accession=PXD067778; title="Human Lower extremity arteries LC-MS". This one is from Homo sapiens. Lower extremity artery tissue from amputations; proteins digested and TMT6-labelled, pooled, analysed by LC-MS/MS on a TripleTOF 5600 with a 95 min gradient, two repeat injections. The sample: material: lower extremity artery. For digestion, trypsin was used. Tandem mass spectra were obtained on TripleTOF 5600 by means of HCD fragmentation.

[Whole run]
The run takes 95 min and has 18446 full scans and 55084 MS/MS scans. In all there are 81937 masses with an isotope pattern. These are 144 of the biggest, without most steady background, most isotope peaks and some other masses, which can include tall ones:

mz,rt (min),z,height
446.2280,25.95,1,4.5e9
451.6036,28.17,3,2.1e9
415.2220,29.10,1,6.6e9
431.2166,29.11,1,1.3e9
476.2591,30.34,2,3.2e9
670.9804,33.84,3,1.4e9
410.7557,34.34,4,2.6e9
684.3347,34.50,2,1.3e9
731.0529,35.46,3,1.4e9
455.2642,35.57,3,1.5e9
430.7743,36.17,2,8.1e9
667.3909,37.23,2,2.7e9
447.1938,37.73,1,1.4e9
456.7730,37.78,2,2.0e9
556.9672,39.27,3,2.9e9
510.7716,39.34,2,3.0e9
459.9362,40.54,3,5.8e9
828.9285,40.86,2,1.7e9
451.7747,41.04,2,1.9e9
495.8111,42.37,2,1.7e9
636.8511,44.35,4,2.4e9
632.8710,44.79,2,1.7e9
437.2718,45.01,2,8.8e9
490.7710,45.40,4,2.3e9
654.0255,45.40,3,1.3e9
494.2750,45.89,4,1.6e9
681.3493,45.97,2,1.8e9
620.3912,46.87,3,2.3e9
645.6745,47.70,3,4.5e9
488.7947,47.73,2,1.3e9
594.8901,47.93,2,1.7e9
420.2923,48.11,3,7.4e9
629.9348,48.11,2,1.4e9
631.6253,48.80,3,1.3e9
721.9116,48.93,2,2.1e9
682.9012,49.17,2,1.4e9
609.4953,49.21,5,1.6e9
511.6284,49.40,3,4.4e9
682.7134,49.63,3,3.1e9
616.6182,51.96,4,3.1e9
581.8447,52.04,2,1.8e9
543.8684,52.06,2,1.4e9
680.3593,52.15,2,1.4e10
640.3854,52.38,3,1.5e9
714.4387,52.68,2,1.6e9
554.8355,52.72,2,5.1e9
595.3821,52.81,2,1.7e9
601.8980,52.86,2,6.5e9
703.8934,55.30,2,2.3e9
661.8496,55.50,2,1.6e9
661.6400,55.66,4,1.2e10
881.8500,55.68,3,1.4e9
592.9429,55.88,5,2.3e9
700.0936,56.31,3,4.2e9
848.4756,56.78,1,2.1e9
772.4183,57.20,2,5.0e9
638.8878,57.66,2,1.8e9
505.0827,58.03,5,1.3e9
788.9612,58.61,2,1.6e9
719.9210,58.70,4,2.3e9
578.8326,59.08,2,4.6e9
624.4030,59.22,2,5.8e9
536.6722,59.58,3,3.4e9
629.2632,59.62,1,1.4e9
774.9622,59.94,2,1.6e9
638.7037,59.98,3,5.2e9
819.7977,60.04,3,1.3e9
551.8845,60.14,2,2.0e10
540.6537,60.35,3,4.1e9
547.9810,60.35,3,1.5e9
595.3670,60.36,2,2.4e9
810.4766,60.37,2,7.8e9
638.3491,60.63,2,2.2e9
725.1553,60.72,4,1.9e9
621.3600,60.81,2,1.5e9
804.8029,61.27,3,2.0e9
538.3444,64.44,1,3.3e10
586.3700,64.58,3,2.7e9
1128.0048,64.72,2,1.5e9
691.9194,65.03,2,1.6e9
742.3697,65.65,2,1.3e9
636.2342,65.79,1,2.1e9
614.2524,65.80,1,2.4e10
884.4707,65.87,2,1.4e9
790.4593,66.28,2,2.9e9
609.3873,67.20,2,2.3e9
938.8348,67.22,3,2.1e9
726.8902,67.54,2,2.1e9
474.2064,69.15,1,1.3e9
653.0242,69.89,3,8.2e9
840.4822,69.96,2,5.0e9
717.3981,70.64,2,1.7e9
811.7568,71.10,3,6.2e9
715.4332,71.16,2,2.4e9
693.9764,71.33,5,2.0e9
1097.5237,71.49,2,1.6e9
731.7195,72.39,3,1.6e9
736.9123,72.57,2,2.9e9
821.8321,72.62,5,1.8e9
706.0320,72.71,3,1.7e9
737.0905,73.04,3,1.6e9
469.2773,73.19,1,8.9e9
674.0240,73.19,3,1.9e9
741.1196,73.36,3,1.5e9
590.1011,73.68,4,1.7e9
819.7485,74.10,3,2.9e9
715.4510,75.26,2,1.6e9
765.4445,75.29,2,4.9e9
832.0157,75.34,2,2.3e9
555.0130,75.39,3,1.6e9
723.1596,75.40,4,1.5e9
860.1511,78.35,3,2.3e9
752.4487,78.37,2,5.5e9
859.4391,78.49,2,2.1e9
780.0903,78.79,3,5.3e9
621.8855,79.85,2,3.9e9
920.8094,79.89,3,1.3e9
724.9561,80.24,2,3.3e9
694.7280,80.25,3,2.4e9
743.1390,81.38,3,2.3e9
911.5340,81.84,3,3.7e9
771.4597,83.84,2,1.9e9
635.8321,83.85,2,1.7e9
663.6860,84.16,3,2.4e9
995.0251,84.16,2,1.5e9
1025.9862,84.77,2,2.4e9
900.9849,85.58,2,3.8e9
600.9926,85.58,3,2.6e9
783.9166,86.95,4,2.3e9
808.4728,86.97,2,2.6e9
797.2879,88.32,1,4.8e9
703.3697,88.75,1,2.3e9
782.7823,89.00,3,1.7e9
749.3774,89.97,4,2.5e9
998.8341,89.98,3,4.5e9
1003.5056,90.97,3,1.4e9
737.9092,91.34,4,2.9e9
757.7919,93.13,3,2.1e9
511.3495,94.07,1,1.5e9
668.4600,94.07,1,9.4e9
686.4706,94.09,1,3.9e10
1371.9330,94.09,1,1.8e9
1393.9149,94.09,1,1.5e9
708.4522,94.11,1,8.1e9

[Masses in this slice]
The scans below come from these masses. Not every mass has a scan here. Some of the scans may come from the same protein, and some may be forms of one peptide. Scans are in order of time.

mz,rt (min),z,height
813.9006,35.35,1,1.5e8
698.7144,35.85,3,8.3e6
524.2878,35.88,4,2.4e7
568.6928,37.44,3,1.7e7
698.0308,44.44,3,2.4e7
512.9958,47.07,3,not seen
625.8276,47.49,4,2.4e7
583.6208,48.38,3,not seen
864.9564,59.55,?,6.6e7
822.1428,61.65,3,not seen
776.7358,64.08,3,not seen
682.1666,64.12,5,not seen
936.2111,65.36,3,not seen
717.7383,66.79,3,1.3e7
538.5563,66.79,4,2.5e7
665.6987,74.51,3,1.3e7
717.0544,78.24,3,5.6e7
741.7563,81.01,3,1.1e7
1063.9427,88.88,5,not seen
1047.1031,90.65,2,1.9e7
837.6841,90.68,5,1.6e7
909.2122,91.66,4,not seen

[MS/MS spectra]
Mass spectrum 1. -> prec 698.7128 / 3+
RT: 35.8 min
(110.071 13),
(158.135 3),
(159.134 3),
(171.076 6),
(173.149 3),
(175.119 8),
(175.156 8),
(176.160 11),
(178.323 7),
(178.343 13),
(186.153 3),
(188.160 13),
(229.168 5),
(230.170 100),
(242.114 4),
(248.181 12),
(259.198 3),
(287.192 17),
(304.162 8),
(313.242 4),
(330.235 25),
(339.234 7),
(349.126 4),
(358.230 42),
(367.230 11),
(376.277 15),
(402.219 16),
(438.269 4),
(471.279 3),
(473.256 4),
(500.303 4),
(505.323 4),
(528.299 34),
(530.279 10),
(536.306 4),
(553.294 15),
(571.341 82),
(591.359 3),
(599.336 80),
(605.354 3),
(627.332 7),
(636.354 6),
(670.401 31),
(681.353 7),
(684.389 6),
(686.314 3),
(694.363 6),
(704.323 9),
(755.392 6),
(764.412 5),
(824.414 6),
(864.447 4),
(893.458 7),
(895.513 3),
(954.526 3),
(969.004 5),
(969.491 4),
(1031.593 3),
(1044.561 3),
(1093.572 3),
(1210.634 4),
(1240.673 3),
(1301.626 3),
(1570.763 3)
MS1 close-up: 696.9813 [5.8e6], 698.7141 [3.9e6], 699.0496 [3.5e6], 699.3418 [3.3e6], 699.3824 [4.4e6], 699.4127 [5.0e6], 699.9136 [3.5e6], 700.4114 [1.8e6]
Ion assignments:
- 376.28: y1
- 505.32: y2
- 636.35: y3
- 764.41: y4
- 893.46: y5
- 864.45: y10++
- 367.23: b1
- 438.27: b2
- 553.29: b3
- 681.35: b4
- 339.23: a1
- 110.07: Imm-H
- 230.17: tag ion
First choice: (tmt)-HADQYK(tmt)EQMEK(tmt) (prob. 90%)

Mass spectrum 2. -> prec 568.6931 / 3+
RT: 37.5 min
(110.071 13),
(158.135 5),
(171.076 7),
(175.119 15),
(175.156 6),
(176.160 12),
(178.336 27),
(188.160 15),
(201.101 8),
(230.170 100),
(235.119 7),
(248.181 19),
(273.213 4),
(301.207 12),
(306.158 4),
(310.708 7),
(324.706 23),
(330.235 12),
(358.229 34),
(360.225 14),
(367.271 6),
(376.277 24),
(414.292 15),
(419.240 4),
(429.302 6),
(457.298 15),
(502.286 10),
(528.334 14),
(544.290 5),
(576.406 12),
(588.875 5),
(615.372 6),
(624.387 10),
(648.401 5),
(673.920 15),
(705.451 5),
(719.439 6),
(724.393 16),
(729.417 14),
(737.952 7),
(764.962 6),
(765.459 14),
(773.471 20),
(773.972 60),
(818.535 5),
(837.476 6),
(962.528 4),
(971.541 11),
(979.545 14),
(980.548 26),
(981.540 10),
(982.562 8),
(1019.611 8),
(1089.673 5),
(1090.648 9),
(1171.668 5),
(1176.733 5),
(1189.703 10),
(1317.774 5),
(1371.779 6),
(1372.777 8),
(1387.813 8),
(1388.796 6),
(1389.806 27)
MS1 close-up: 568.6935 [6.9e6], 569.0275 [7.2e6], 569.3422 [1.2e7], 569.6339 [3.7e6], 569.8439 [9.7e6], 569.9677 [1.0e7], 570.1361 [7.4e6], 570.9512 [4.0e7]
Ion assignments:
- 376.28: y1
- 367.27: y2++
- 1176.73: y6
- 588.88: y6++
- 624.39: y7++
- 673.92: y8++
- 358.23: b1
- 457.30: b2
- 528.33: b3
- 615.37: b4
- 729.42: b5
- 971.54: b7
- 330.24: a1
- 429.30: a2
- 230.17: tag ion
First choice: (tmt)-QVASNLEK(tmt)K(tmt) (prob. 99%)

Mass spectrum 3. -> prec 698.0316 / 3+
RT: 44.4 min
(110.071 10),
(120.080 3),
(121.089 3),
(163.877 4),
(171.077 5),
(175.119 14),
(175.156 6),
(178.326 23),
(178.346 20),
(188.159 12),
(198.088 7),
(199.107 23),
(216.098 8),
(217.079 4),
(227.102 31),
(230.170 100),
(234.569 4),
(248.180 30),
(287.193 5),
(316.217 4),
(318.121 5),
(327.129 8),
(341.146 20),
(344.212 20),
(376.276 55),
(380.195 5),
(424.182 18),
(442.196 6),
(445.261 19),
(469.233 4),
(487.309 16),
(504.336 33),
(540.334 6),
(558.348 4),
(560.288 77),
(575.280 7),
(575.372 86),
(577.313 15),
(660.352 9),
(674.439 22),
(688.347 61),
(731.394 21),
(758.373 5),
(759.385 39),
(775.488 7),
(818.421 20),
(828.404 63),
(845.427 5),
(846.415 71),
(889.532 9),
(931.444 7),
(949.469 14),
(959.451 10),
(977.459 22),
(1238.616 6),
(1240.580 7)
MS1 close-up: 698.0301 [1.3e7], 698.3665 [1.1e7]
Ion assignments:
- 376.28: y1
- 504.34: y2
- 575.37: y3
- 674.44: y4
- 775.49: y5
- 889.53: y6
- 344.21: b1
- 445.26: b2
- 560.29: b3
- 688.35: b4
- 759.39: b5
- 846.42: b6
- 977.46: b7
- 487.31: y2-NH3
- 558.35: y3-NH3
- 828.40: b6-H2O
- 959.45: b7-H2O
- 316.22: a1
- 660.35: a4
- 731.39: a5
- 818.42: a6
- 949.47: a7
- 198.09: int NT-H2O
- 199.11: int PE-CO
- 216.10: int NT
- 227.10: int PE
- 341.15: int PEN
- 442.20: int PENT
- 230.17: tag ion
First choice: (tmt)-NTDQASMPENTVAQK(tmt) (prob. 99%)

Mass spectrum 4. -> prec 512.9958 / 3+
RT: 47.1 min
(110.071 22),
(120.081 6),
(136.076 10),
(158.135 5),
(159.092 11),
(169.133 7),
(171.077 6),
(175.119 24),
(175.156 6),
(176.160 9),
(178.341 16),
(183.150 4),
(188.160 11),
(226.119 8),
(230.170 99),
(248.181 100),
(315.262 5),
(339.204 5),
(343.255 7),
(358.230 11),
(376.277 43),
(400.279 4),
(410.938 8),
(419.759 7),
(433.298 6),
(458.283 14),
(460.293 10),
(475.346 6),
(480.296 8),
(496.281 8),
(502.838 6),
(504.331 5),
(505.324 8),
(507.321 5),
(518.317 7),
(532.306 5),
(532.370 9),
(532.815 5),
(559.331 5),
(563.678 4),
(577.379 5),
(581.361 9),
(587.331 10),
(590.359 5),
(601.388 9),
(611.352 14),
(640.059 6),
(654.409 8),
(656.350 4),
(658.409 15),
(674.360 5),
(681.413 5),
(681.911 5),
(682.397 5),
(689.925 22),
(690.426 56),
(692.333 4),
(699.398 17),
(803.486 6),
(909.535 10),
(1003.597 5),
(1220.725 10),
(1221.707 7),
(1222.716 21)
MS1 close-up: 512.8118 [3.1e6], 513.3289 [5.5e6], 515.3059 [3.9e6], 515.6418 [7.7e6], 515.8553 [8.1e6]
Ion assignments:
- 376.28: y1
- 505.32: y2
- 803.49: y5
- 460.29: b4++
- 581.36: b6++
- 507.32: precursor-NH3+++
- 120.08: Imm-F
- 230.17: tag ion
First choice: (tmt)-FK(tmt)ANLEK(tmt) (prob. 90%)

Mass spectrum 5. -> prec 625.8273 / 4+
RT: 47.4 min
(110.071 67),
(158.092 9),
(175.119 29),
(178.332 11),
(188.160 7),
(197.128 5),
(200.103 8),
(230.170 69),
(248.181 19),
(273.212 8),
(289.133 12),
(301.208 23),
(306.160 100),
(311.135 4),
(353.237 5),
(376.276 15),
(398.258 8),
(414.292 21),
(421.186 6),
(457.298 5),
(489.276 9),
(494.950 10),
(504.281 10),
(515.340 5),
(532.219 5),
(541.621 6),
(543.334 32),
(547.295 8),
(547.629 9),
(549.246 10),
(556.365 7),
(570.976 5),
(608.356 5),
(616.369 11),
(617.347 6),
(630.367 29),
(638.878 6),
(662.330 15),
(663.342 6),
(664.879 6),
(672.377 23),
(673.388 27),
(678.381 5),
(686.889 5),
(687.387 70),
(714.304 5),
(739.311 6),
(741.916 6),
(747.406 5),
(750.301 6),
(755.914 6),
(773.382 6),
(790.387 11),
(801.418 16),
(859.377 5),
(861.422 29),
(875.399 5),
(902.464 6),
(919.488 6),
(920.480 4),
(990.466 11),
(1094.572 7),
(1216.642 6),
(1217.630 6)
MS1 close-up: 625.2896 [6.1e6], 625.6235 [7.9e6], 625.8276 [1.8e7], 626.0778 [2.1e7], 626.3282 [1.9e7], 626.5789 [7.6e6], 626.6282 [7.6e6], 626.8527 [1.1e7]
Ion assignments:
- 175.12: y1
- 306.16: y2
- 421.19: y3
- 549.25: y4
- 662.33: y5
- 790.39: y6
- 861.42: y7
- 990.47: y8
- 301.21: b1
- 414.29: b2
- 543.33: b3
- 672.38: b4
- 801.42: b5
- 902.46: b6
- 630.37: b7++
- 687.39: b8++
- 755.91: b9++
- 504.28: b9+++
- 547.30: b10+++
- 570.98: b11+++
- 158.09: y1-NH3
- 289.13: y2-NH3
- 532.22: y4-NH3
- 678.38: b8-H2O++
- 747.41: b9-NH3++
- 273.21: a1
- 515.34: a3
- 200.10: int AQ
- 110.07: Imm-H
- 230.17: tag ion
- 547.63: b10+++ M+1
First choice: (tmt)-ALEEETK(tmt)NHEAQIQDMR (prob. 99%)

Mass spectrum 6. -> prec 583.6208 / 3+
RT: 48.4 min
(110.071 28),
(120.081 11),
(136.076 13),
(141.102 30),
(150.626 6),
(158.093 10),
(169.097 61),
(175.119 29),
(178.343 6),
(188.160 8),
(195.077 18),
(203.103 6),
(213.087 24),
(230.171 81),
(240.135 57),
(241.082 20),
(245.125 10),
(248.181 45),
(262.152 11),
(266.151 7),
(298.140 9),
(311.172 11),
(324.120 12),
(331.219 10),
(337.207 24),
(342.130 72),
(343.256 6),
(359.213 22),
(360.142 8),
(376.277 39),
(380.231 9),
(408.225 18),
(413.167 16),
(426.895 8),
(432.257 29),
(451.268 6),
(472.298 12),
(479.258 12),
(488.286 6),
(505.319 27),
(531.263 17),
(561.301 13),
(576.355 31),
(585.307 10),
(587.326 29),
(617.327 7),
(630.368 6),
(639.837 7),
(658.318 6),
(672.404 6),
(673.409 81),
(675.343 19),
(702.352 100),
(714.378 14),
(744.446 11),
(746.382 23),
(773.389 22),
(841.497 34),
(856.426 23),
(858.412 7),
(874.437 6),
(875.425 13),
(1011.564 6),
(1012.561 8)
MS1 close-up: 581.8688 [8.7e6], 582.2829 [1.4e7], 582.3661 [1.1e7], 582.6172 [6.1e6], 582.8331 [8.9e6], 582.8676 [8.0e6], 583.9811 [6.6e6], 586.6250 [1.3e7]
Ion assignments:
- 175.12: y1
- 262.15: y2
- 432.26: y4
- 561.30: y5
- 675.34: y6
- 746.38: y7
- 875.43: y8
- 359.21: b1
- 472.30: b2
- 587.33: b3
- 702.35: b4
- 773.39: b5
- 874.44: b6
- 158.09: y1-NH3
- 245.13: y2-NH3
- 658.32: y6-NH3
- 856.43: b6-H2O
- 331.22: a1
- 230.17: tag ion
First choice: (tmt)-ELDDATEANEGLSR (prob. 99%)

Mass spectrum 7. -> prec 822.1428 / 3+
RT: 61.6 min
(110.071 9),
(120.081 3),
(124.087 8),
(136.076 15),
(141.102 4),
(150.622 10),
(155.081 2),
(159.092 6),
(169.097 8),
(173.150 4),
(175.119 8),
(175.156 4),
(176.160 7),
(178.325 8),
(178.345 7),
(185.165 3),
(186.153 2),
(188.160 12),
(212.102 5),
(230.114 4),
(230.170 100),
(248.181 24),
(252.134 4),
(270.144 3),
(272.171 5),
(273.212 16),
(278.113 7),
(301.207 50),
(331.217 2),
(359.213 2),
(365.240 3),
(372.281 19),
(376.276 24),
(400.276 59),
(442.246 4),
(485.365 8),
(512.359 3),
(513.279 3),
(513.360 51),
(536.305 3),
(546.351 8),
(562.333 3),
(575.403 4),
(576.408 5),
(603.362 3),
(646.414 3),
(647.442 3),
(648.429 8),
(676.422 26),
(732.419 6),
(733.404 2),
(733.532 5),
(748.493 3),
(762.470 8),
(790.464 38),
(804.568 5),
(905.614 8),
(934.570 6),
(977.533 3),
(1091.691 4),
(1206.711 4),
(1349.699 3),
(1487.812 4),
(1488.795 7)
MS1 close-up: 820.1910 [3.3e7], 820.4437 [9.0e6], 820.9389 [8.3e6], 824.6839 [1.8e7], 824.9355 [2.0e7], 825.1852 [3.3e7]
Ion assignments:
- 376.28: y1
- 733.53: y2
- 804.57: y3
- 905.61: y4
- 1091.69: y5
- 546.35: y5++
- 1206.71: y6
- 301.21: b1
- 400.28: b2
- 513.36: b3
- 676.42: b4
- 790.46: b5
- 273.21: a1
- 372.28: a2
- 485.37: a3
- 648.43: a4
- 762.47: a5
- 141.10: int PA-CO
- 169.10: int PA
- 212.10: int NP
- 230.11: int TQ
- 252.13: int PAT-H2O
- 270.14: int PAT
- 278.11: int YN
- 136.08: Imm-Y
- 159.09: Imm-W
- 230.17: tag ion
First choice: (tmt)-AVIYNPATQADWTAK(tmt)K(tmt) (prob. 99%)

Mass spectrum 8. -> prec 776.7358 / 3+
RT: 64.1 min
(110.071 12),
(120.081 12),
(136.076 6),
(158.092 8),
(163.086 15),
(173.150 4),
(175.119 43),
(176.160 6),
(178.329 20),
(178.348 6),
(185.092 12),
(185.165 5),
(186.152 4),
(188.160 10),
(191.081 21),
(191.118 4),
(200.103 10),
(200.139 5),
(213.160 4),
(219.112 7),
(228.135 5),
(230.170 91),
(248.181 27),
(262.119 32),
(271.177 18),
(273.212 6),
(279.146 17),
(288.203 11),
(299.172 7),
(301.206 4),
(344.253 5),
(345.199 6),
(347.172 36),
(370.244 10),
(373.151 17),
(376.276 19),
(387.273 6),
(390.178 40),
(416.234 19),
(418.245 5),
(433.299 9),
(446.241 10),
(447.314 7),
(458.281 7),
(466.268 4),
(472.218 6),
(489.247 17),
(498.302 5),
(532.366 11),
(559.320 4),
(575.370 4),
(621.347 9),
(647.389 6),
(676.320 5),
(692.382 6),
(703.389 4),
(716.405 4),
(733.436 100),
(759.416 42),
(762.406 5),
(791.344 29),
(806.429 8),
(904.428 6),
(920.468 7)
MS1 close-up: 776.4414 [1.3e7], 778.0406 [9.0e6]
Ion assignments:
- 376.28: y1
- 433.30: y2
- 532.37: y3
- 647.39: y4
- 301.21: b1
- 416.23: b2
- 676.32: b4
- 791.34: b5
- 904.43: b6
- 273.21: a1
- 230.17: tag ion
First choice: (tmt)-ADMEDLMSSK(tmt)DDVGK(tmt) (prob. 90%)

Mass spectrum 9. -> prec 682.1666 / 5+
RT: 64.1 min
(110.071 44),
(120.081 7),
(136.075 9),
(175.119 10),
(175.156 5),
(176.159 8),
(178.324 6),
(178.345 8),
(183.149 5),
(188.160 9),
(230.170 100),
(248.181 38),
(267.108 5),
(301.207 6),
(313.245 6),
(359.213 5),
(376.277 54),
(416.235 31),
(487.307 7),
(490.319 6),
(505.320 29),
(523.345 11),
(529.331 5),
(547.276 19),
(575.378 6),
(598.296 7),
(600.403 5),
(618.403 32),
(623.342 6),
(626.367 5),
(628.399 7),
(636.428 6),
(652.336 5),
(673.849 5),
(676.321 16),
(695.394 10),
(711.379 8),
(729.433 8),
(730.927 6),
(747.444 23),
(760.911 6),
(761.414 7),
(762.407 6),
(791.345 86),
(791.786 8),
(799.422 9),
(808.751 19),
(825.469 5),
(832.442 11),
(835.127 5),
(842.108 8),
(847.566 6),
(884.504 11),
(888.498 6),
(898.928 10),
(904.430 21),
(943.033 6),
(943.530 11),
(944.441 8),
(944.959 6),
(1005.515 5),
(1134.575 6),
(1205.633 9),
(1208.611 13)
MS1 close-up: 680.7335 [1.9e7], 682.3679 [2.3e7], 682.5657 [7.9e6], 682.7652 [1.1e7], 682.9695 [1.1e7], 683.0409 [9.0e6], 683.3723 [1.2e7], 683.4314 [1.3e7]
Against scan 8, the neutral mass is about 1078.61 Da heavier. Shared peaks include scan 8's b1, b2, b4, b5, b6 and y1.
Ion assignments:
- 376.28: y1
- 505.32: y2
- 618.40: y3
- 747.44: y4
- 884.50: y5
- 835.13: y16+++
- 301.21: b1
- 416.24: b2
- 547.28: b3
- 676.32: b4
- 791.35: b5
- 904.43: b6
- 898.93: b12++
- 808.75: b16+++
- 487.31: y2-H2O
- 729.43: y4-H2O
- 267.11: int HE
- 529.33: int GK(tmt)N
- 628.40: int VGK(tmt)N
- 110.07: Imm-H
- 230.17: tag ion
First choice: (tmt)-ADMEDLMSSK(tmt)DDVGK(tmt)NVHELEK(tmt) (prob. 99%)

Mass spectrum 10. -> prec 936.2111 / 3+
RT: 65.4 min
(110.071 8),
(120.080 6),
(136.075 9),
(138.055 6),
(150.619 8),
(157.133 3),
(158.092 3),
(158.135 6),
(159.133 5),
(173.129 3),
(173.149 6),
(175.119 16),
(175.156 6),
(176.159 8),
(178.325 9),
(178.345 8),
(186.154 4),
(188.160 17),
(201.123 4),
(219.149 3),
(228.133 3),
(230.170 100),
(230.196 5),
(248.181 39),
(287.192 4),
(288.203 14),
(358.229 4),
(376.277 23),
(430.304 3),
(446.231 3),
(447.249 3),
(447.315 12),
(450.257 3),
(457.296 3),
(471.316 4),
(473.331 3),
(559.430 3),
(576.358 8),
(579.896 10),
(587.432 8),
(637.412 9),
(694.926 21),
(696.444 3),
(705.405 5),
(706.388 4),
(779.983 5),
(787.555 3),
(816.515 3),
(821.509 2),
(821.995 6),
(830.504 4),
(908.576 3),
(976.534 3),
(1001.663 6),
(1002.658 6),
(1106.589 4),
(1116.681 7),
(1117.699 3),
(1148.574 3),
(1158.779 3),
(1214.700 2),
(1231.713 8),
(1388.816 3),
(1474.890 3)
Ion assignments:
- 376.28: y1
- 447.32: y2
- 576.36: y3
- 705.41: y4
- 587.43: b1
- 1158.78: b4
- 579.90: b4++
- 637.41: b5++
- 694.93: b6++
- 779.98: b8++
- 830.50: b9++
- 822.00: b9-NH3++
- 559.43: a1
- 230.17: tag ion
First choice: (tmt)-K(tmt)K(tmt)VDDDLGTIESLEEAK(tmt) (prob. 99%)

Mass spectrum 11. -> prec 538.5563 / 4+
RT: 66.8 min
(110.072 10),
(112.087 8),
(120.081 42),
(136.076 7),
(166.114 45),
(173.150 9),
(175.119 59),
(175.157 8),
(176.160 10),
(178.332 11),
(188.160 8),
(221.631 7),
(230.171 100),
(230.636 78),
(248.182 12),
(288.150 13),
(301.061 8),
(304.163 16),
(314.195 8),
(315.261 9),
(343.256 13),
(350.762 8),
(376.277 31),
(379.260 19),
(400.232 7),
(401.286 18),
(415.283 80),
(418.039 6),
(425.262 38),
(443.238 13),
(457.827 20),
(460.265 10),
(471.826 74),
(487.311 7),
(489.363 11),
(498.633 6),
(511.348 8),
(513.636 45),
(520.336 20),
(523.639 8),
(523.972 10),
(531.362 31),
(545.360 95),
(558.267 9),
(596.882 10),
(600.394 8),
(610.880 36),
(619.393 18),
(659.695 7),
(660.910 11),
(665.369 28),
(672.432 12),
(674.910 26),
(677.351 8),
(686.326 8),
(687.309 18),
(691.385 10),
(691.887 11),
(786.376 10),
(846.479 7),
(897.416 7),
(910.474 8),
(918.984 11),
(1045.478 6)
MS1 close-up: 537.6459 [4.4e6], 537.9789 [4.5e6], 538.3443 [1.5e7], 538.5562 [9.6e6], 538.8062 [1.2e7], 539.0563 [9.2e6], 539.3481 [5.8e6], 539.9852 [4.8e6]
Ion assignments:
- 175.12: y1
- 166.11: y2++
- 460.27: y3
- 230.64: y3++
- 288.15: y4++
- 343.26: b1
- 350.76: b2++
- 415.28: b3++
- 471.83: b4++
- 545.36: b5++
- 610.88: b6++
- 674.91: b7++
- 846.48: b10++
- 314.20: y2-NH3
- 443.24: y3-NH3
- 221.63: y3-H2O++
- 558.27: y4-NH3
- 686.33: y5-H2O
- 687.31: y5-NH3
- 786.38: y6-NH3
- 1045.48: y8-NH3
- 315.26: a1
- 487.31: int K(tmt)E
- 600.39: int K(tmt)EI
- 112.09: Imm-R-NH3
- 120.08: Imm-F
- 230.17: tag ion
First choice: (tmt)-LK(tmt)EIFMQVEDERR (prob. 99%)

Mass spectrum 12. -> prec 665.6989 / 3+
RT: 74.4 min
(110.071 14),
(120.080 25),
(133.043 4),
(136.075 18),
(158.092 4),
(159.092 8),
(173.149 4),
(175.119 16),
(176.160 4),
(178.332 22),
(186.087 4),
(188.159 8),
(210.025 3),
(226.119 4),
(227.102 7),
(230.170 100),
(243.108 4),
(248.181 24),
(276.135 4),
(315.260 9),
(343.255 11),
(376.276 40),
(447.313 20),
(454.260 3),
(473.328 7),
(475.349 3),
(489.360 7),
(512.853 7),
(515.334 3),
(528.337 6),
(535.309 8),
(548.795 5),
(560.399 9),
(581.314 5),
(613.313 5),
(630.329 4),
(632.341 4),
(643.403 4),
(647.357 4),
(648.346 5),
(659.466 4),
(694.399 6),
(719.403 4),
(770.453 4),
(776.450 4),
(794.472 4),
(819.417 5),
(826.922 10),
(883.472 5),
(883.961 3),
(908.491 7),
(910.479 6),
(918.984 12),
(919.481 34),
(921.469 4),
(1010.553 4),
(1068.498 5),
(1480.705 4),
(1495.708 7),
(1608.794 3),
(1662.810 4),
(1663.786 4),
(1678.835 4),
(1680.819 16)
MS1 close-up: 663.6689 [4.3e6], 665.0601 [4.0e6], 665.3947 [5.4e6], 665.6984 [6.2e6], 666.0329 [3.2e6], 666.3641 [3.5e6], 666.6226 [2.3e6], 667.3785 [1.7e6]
Ion assignments:
- 376.28: y1
- 447.31: y2
- 613.31: y8++
- 826.92: y12++
- 343.26: b1
- 528.34: b3
- 770.45: b5
- 315.26: a1
- 230.17: tag ion
First choice: (tmt)-IGQLEEQLEQEAK(tmt) plus a sodium ion in place of a proton (+21.982 Da), site not determined (prob. 90%)

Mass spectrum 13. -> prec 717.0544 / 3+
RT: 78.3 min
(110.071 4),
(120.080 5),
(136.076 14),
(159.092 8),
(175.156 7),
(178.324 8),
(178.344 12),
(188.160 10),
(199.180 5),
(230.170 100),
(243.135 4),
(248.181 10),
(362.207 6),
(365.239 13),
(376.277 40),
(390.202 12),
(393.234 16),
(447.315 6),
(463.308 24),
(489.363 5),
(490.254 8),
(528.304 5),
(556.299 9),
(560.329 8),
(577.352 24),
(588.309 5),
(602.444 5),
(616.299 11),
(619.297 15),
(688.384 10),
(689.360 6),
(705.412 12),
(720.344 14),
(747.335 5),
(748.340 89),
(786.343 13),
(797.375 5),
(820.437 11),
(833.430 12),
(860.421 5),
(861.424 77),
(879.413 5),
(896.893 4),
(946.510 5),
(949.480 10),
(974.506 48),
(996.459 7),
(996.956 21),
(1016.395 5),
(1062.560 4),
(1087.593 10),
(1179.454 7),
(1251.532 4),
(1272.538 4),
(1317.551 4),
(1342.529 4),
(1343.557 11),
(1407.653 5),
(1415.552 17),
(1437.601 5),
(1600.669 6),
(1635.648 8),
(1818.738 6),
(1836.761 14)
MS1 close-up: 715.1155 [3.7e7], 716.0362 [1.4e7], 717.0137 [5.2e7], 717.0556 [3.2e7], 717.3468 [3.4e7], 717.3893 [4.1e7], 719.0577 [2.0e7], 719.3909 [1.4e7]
Ion assignments:
- 376.28: y1
- 463.31: y2
- 577.35: y3
- 705.41: y4
- 820.44: y5
- 949.48: y6
- 1062.56: y7
- 490.25: b2
- 619.30: b3
- 748.34: b4
- 861.42: b5
- 974.51: b6
- 1087.59: b7
- 560.33: y3-NH3
- 688.38: y4-NH3
- 720.34: a4
- 833.43: a5
- 946.51: a6
- 243.14: int EI
- 230.17: tag ion
First choice: (tmt)-MEEEILLLEDQNSK(tmt) (prob. 99%)

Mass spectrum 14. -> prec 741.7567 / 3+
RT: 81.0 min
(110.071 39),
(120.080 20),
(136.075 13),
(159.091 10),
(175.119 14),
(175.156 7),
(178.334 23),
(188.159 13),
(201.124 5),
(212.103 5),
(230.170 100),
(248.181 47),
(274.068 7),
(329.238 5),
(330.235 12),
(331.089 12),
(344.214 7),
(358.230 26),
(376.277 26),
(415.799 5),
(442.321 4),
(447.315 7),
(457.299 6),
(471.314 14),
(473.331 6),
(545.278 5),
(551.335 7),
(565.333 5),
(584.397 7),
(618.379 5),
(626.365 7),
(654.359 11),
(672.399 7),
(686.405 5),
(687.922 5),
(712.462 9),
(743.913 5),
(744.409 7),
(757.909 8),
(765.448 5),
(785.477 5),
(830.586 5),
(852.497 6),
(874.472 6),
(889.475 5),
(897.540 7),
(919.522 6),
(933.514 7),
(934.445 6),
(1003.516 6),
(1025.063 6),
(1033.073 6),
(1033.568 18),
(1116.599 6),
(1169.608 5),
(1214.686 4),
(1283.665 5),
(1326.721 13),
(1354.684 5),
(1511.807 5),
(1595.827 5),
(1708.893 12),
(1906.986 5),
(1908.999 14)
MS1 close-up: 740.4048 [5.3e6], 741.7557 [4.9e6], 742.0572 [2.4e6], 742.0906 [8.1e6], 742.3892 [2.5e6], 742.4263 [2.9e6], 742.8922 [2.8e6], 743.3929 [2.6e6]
Ion assignments:
- 376.28: y1
- 447.32: y2
- 618.38: y4
- 765.45: y5
- 1003.52: y7
- 1116.60: y8
- 1326.72: y10
- 1511.81: y12
- 933.51: y15++
- 358.23: b1
- 471.31: b2
- 584.40: b3
- 712.46: b4
- 897.54: b6
- 330.24: a1
- 120.08: Imm-F
- 230.17: tag ion
First choice: (tmt)-QLLQANPILESFGNAK(tmt) with a sodium ion in place of a proton (+21.982 Da); the site is not settled (prob. 90%)

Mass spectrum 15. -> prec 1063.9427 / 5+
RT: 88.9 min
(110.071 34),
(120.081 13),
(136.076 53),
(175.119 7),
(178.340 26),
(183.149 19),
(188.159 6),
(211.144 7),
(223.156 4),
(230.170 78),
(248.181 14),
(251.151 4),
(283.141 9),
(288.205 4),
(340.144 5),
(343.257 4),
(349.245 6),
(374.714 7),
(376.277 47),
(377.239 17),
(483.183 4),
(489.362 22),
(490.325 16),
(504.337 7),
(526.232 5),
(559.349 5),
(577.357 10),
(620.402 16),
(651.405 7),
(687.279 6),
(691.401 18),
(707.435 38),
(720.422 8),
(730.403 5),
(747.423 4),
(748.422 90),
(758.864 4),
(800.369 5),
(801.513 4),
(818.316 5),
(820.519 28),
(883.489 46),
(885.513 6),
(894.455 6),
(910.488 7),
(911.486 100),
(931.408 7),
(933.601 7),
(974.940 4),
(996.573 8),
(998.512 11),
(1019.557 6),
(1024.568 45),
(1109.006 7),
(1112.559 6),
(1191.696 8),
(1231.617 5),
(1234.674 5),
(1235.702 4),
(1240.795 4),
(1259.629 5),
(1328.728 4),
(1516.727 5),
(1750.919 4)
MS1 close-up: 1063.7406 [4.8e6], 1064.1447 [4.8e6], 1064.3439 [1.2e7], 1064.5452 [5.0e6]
Ion assignments:
- 376.28: y1
- 489.36: y2
- 620.40: y3
- 707.44: y4
- 820.52: y5
- 933.60: y6
- 1191.70: y8
- 1750.92: y13
- 377.24: b1
- 490.33: b2
- 577.36: b3
- 691.40: b4
- 748.42: b5
- 911.49: b6
- 1024.57: b7
- 559.35: b3-H2O
- 894.46: b6-NH3
- 349.25: a1
- 720.42: a5
- 883.49: a6
- 996.57: a7
- 183.15: int IP-CO
- 211.14: int IP
- 223.16: int HI-CO
- 251.15: int HI
- 283.14: int PGQ
- 340.14: int AMH
- 483.18: int SHEE
- 110.07: Imm-H
- 120.08: Imm-F
- 136.08: Imm-Y
- 230.17: tag ion
First choice: (tmt)-FLSNGYIPIPGQQDK(tmt)DNFQETMEAMHIMGFSHEEILSMLK(tmt) at M+2 (prob. 80%); else something else (prob. 20%)

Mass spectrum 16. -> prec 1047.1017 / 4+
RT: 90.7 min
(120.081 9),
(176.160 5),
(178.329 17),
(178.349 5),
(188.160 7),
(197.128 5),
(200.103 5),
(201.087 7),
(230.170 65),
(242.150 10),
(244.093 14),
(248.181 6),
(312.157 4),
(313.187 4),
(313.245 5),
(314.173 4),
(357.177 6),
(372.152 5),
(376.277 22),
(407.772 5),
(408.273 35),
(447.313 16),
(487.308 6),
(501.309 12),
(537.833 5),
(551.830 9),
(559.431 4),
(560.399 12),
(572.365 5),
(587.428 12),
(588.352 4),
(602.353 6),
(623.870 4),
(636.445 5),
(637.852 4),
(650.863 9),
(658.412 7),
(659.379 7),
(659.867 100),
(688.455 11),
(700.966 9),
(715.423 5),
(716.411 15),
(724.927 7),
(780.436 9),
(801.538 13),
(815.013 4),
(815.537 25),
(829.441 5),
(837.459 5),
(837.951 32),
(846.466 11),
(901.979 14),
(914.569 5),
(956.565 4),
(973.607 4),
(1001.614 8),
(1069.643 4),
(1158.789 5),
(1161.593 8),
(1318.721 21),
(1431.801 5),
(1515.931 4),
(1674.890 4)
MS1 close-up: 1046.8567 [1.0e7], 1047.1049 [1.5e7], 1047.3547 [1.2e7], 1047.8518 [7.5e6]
Ion assignments:
- 376.28: y1
- 447.31: y2
- 560.40: y3
- 688.46: y4
- 801.54: y5
- 1158.79: y6
- 636.45: y7++
- 700.97: y8++
- 1515.93: y9
- 815.01: y10++
- 914.57: y12++
- 587.43: b1
- 815.54: b3
- 408.27: b3++
- 1001.61: b5
- 501.31: b5++
- 551.83: b6++
- 602.35: b7++
- 1318.72: b8
- 659.87: b8++
- 1431.80: b9
- 716.41: b9++
- 780.44: b10++
- 1674.89: b11
- 837.95: b11++
- 901.98: b12++
- 650.86: b8-H2O++
- 829.44: b11-NH3++
- 559.43: a1
- 973.61: a5
- 200.10: int QA
- 201.09: int AE
- 242.15: int LQ
- 244.09: int QD
- 313.19: int QIA
- 314.17: int IAE
- 357.18: int DLQ
- 372.15: int QDQ
- 715.42: int DELK(tmt)
- 230.17: tag ion
First choice: (tmt)-K(tmt)LDGETTDLQDQIAELQAQIDELK(tmt)LQLAK(tmt) at M+1 (prob. 95%)

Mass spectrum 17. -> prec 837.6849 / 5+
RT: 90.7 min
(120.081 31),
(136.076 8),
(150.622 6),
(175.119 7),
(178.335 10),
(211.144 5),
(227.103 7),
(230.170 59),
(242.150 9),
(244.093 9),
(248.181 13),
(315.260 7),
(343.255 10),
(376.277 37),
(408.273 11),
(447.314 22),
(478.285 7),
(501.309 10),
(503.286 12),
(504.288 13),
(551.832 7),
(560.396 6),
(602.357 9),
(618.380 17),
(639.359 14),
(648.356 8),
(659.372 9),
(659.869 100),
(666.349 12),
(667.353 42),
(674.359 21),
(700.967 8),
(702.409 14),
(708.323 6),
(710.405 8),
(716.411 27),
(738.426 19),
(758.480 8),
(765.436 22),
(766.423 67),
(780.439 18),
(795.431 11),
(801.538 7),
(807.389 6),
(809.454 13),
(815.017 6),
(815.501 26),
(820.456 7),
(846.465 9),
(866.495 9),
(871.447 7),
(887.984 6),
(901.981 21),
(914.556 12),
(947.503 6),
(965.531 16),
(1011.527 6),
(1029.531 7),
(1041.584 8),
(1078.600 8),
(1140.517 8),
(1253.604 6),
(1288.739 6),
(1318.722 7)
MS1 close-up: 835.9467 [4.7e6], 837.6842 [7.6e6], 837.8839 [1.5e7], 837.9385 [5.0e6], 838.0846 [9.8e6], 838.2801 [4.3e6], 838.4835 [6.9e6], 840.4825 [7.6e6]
Ion assignments:
- 376.28: y1
- 447.31: y2
- 560.40: y3
- 801.54: y5
- 700.97: y8++
- 758.48: y9++
- 815.02: y10++
- 914.56: y12++
- 408.27: b3++
- 501.31: b5++
- 551.83: b6++
- 602.36: b7++
- 1318.72: b8
- 659.87: b8++
- 716.41: b9++
- 780.44: b10++
- 901.98: b12++
- 230.17: tag ion
First choice: (tmt)-K(tmt)LDGETTDLQDQIAELQAQIDELK(tmt)LQLAK(tmt) (prob. 98%)

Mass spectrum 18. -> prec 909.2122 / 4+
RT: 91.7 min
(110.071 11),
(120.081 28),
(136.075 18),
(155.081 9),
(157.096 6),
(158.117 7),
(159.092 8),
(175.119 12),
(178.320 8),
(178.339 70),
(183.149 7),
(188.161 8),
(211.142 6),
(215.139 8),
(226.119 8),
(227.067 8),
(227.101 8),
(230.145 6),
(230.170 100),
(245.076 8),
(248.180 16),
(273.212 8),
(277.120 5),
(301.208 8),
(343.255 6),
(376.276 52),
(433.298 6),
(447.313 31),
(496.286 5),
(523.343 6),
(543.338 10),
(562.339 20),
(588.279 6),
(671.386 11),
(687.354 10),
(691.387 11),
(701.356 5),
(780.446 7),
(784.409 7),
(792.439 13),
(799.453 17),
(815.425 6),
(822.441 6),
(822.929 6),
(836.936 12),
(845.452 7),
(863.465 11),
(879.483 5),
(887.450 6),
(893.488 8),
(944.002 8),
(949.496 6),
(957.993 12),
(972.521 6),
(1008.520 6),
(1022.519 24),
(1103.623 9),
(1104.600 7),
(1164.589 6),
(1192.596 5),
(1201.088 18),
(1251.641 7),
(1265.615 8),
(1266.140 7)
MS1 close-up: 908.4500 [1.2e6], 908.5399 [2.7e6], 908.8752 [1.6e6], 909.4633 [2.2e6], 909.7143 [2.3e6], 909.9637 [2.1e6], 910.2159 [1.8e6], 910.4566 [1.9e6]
Ion assignments:
- 376.28: y1
- 447.31: y2
- 562.34: y3
- 691.39: y4
- 792.44: y5
- 863.47: y6
- 1104.60: y8
- 301.21: b1
- 543.34: b3
- 671.39: b4
- 799.45: b5
- 836.94: b12++
- 893.49: b13++
- 957.99: b14++
- 1022.52: b15++
- 1201.09: b18++
- 1265.62: b19++
- 845.45: y6-H2O
- 949.50: b14-NH3++
- 1192.60: b18-NH3++
- 273.21: a1
- 230.17: tag ion
First choice: (tmt)-ALEQQVEEMRTQLEELEDELQATEDAK(tmt) (prob. 99%)

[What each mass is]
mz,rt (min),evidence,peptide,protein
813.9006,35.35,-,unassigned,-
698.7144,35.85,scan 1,(tmt)-HADQYK(tmt)EQMEK(tmt),MYH10
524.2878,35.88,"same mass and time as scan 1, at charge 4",(tmt)-HADQYK(tmt)EQMEK(tmt),MYH10
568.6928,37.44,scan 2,(tmt)-QVASNLEK(tmt)K(tmt),MYH10
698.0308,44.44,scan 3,(tmt)-NTDQASMPENTVAQK(tmt),MYH10
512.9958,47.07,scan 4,(tmt)-FK(tmt)ANLEK(tmt),MYH10
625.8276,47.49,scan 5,(tmt)-ALEEETK(tmt)NHEAQIQDMR,MYH10
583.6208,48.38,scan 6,(tmt)-ELDDATEANEGLSR,MYH10
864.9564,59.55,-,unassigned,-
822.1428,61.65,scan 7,(tmt)-AVIYNPATQADWTAK(tmt)K(tmt),MYH10
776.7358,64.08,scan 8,(tmt)-ADMEDLMSSK(tmt)DDVGK(tmt),MYH10
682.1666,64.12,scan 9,(tmt)-ADMEDLMSSK(tmt)DDVGK(tmt)NVHELEK(tmt),MYH10
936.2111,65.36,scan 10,(tmt)-K(tmt)K(tmt)VDDDLGTIESLEEAK(tmt),MYH10
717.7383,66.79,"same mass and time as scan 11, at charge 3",(tmt)-LK(tmt)EIFMQVEDERR,MYH10
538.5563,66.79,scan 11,(tmt)-LK(tmt)EIFMQVEDERR,MYH10
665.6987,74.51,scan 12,"(tmt)-IGQLEEQLEQEAK(tmt) and a sodium ion in place of a proton (+21.982 Da), position not fixed by the fragments",MYH10
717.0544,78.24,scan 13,(tmt)-MEEEILLLEDQNSK(tmt),MYH10
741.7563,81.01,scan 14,(tmt)-QLLQANPILESFGNAK(tmt) with a sodium ion in place of a proton (+21.982 Da); the site is not settled,MYH10
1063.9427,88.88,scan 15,(tmt)-FLSNGYIPIPGQQDK(tmt)DNFQETMEAMHIMGFSHEEILSMLK(tmt) at M+2 (uncertain),"MYH10, if the peptide is right"
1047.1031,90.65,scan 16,(tmt)-K(tmt)LDGETTDLQDQIAELQAQIDELK(tmt)LQLAK(tmt) at M+1,MYH10
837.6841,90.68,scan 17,(tmt)-K(tmt)LDGETTDLQDQIAELQAQIDELK(tmt)LQLAK(tmt),MYH10
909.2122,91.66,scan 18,(tmt)-ALEQQVEEMRTQLEELEDELQATEDAK(tmt),MYH10

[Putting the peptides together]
- Scans 1, 2, 3, 4, 5, 6, 7, 8, 9, 10, 11, 12, 13, 14, 16, 17 and 18: 16 peptides of Myosin-10 (MYH10, P35580). These scans cover residues 19-34, 217-232, 366-380, 983-996, 1059-1087, 1182-1198, 1218-1224, 1378-1394, 1441-1449, 1511-1532, 1536-1562, 1823-1835, 1851-1874 and 1906-1919 of its 1976 residues. Scan 15 may belong here too.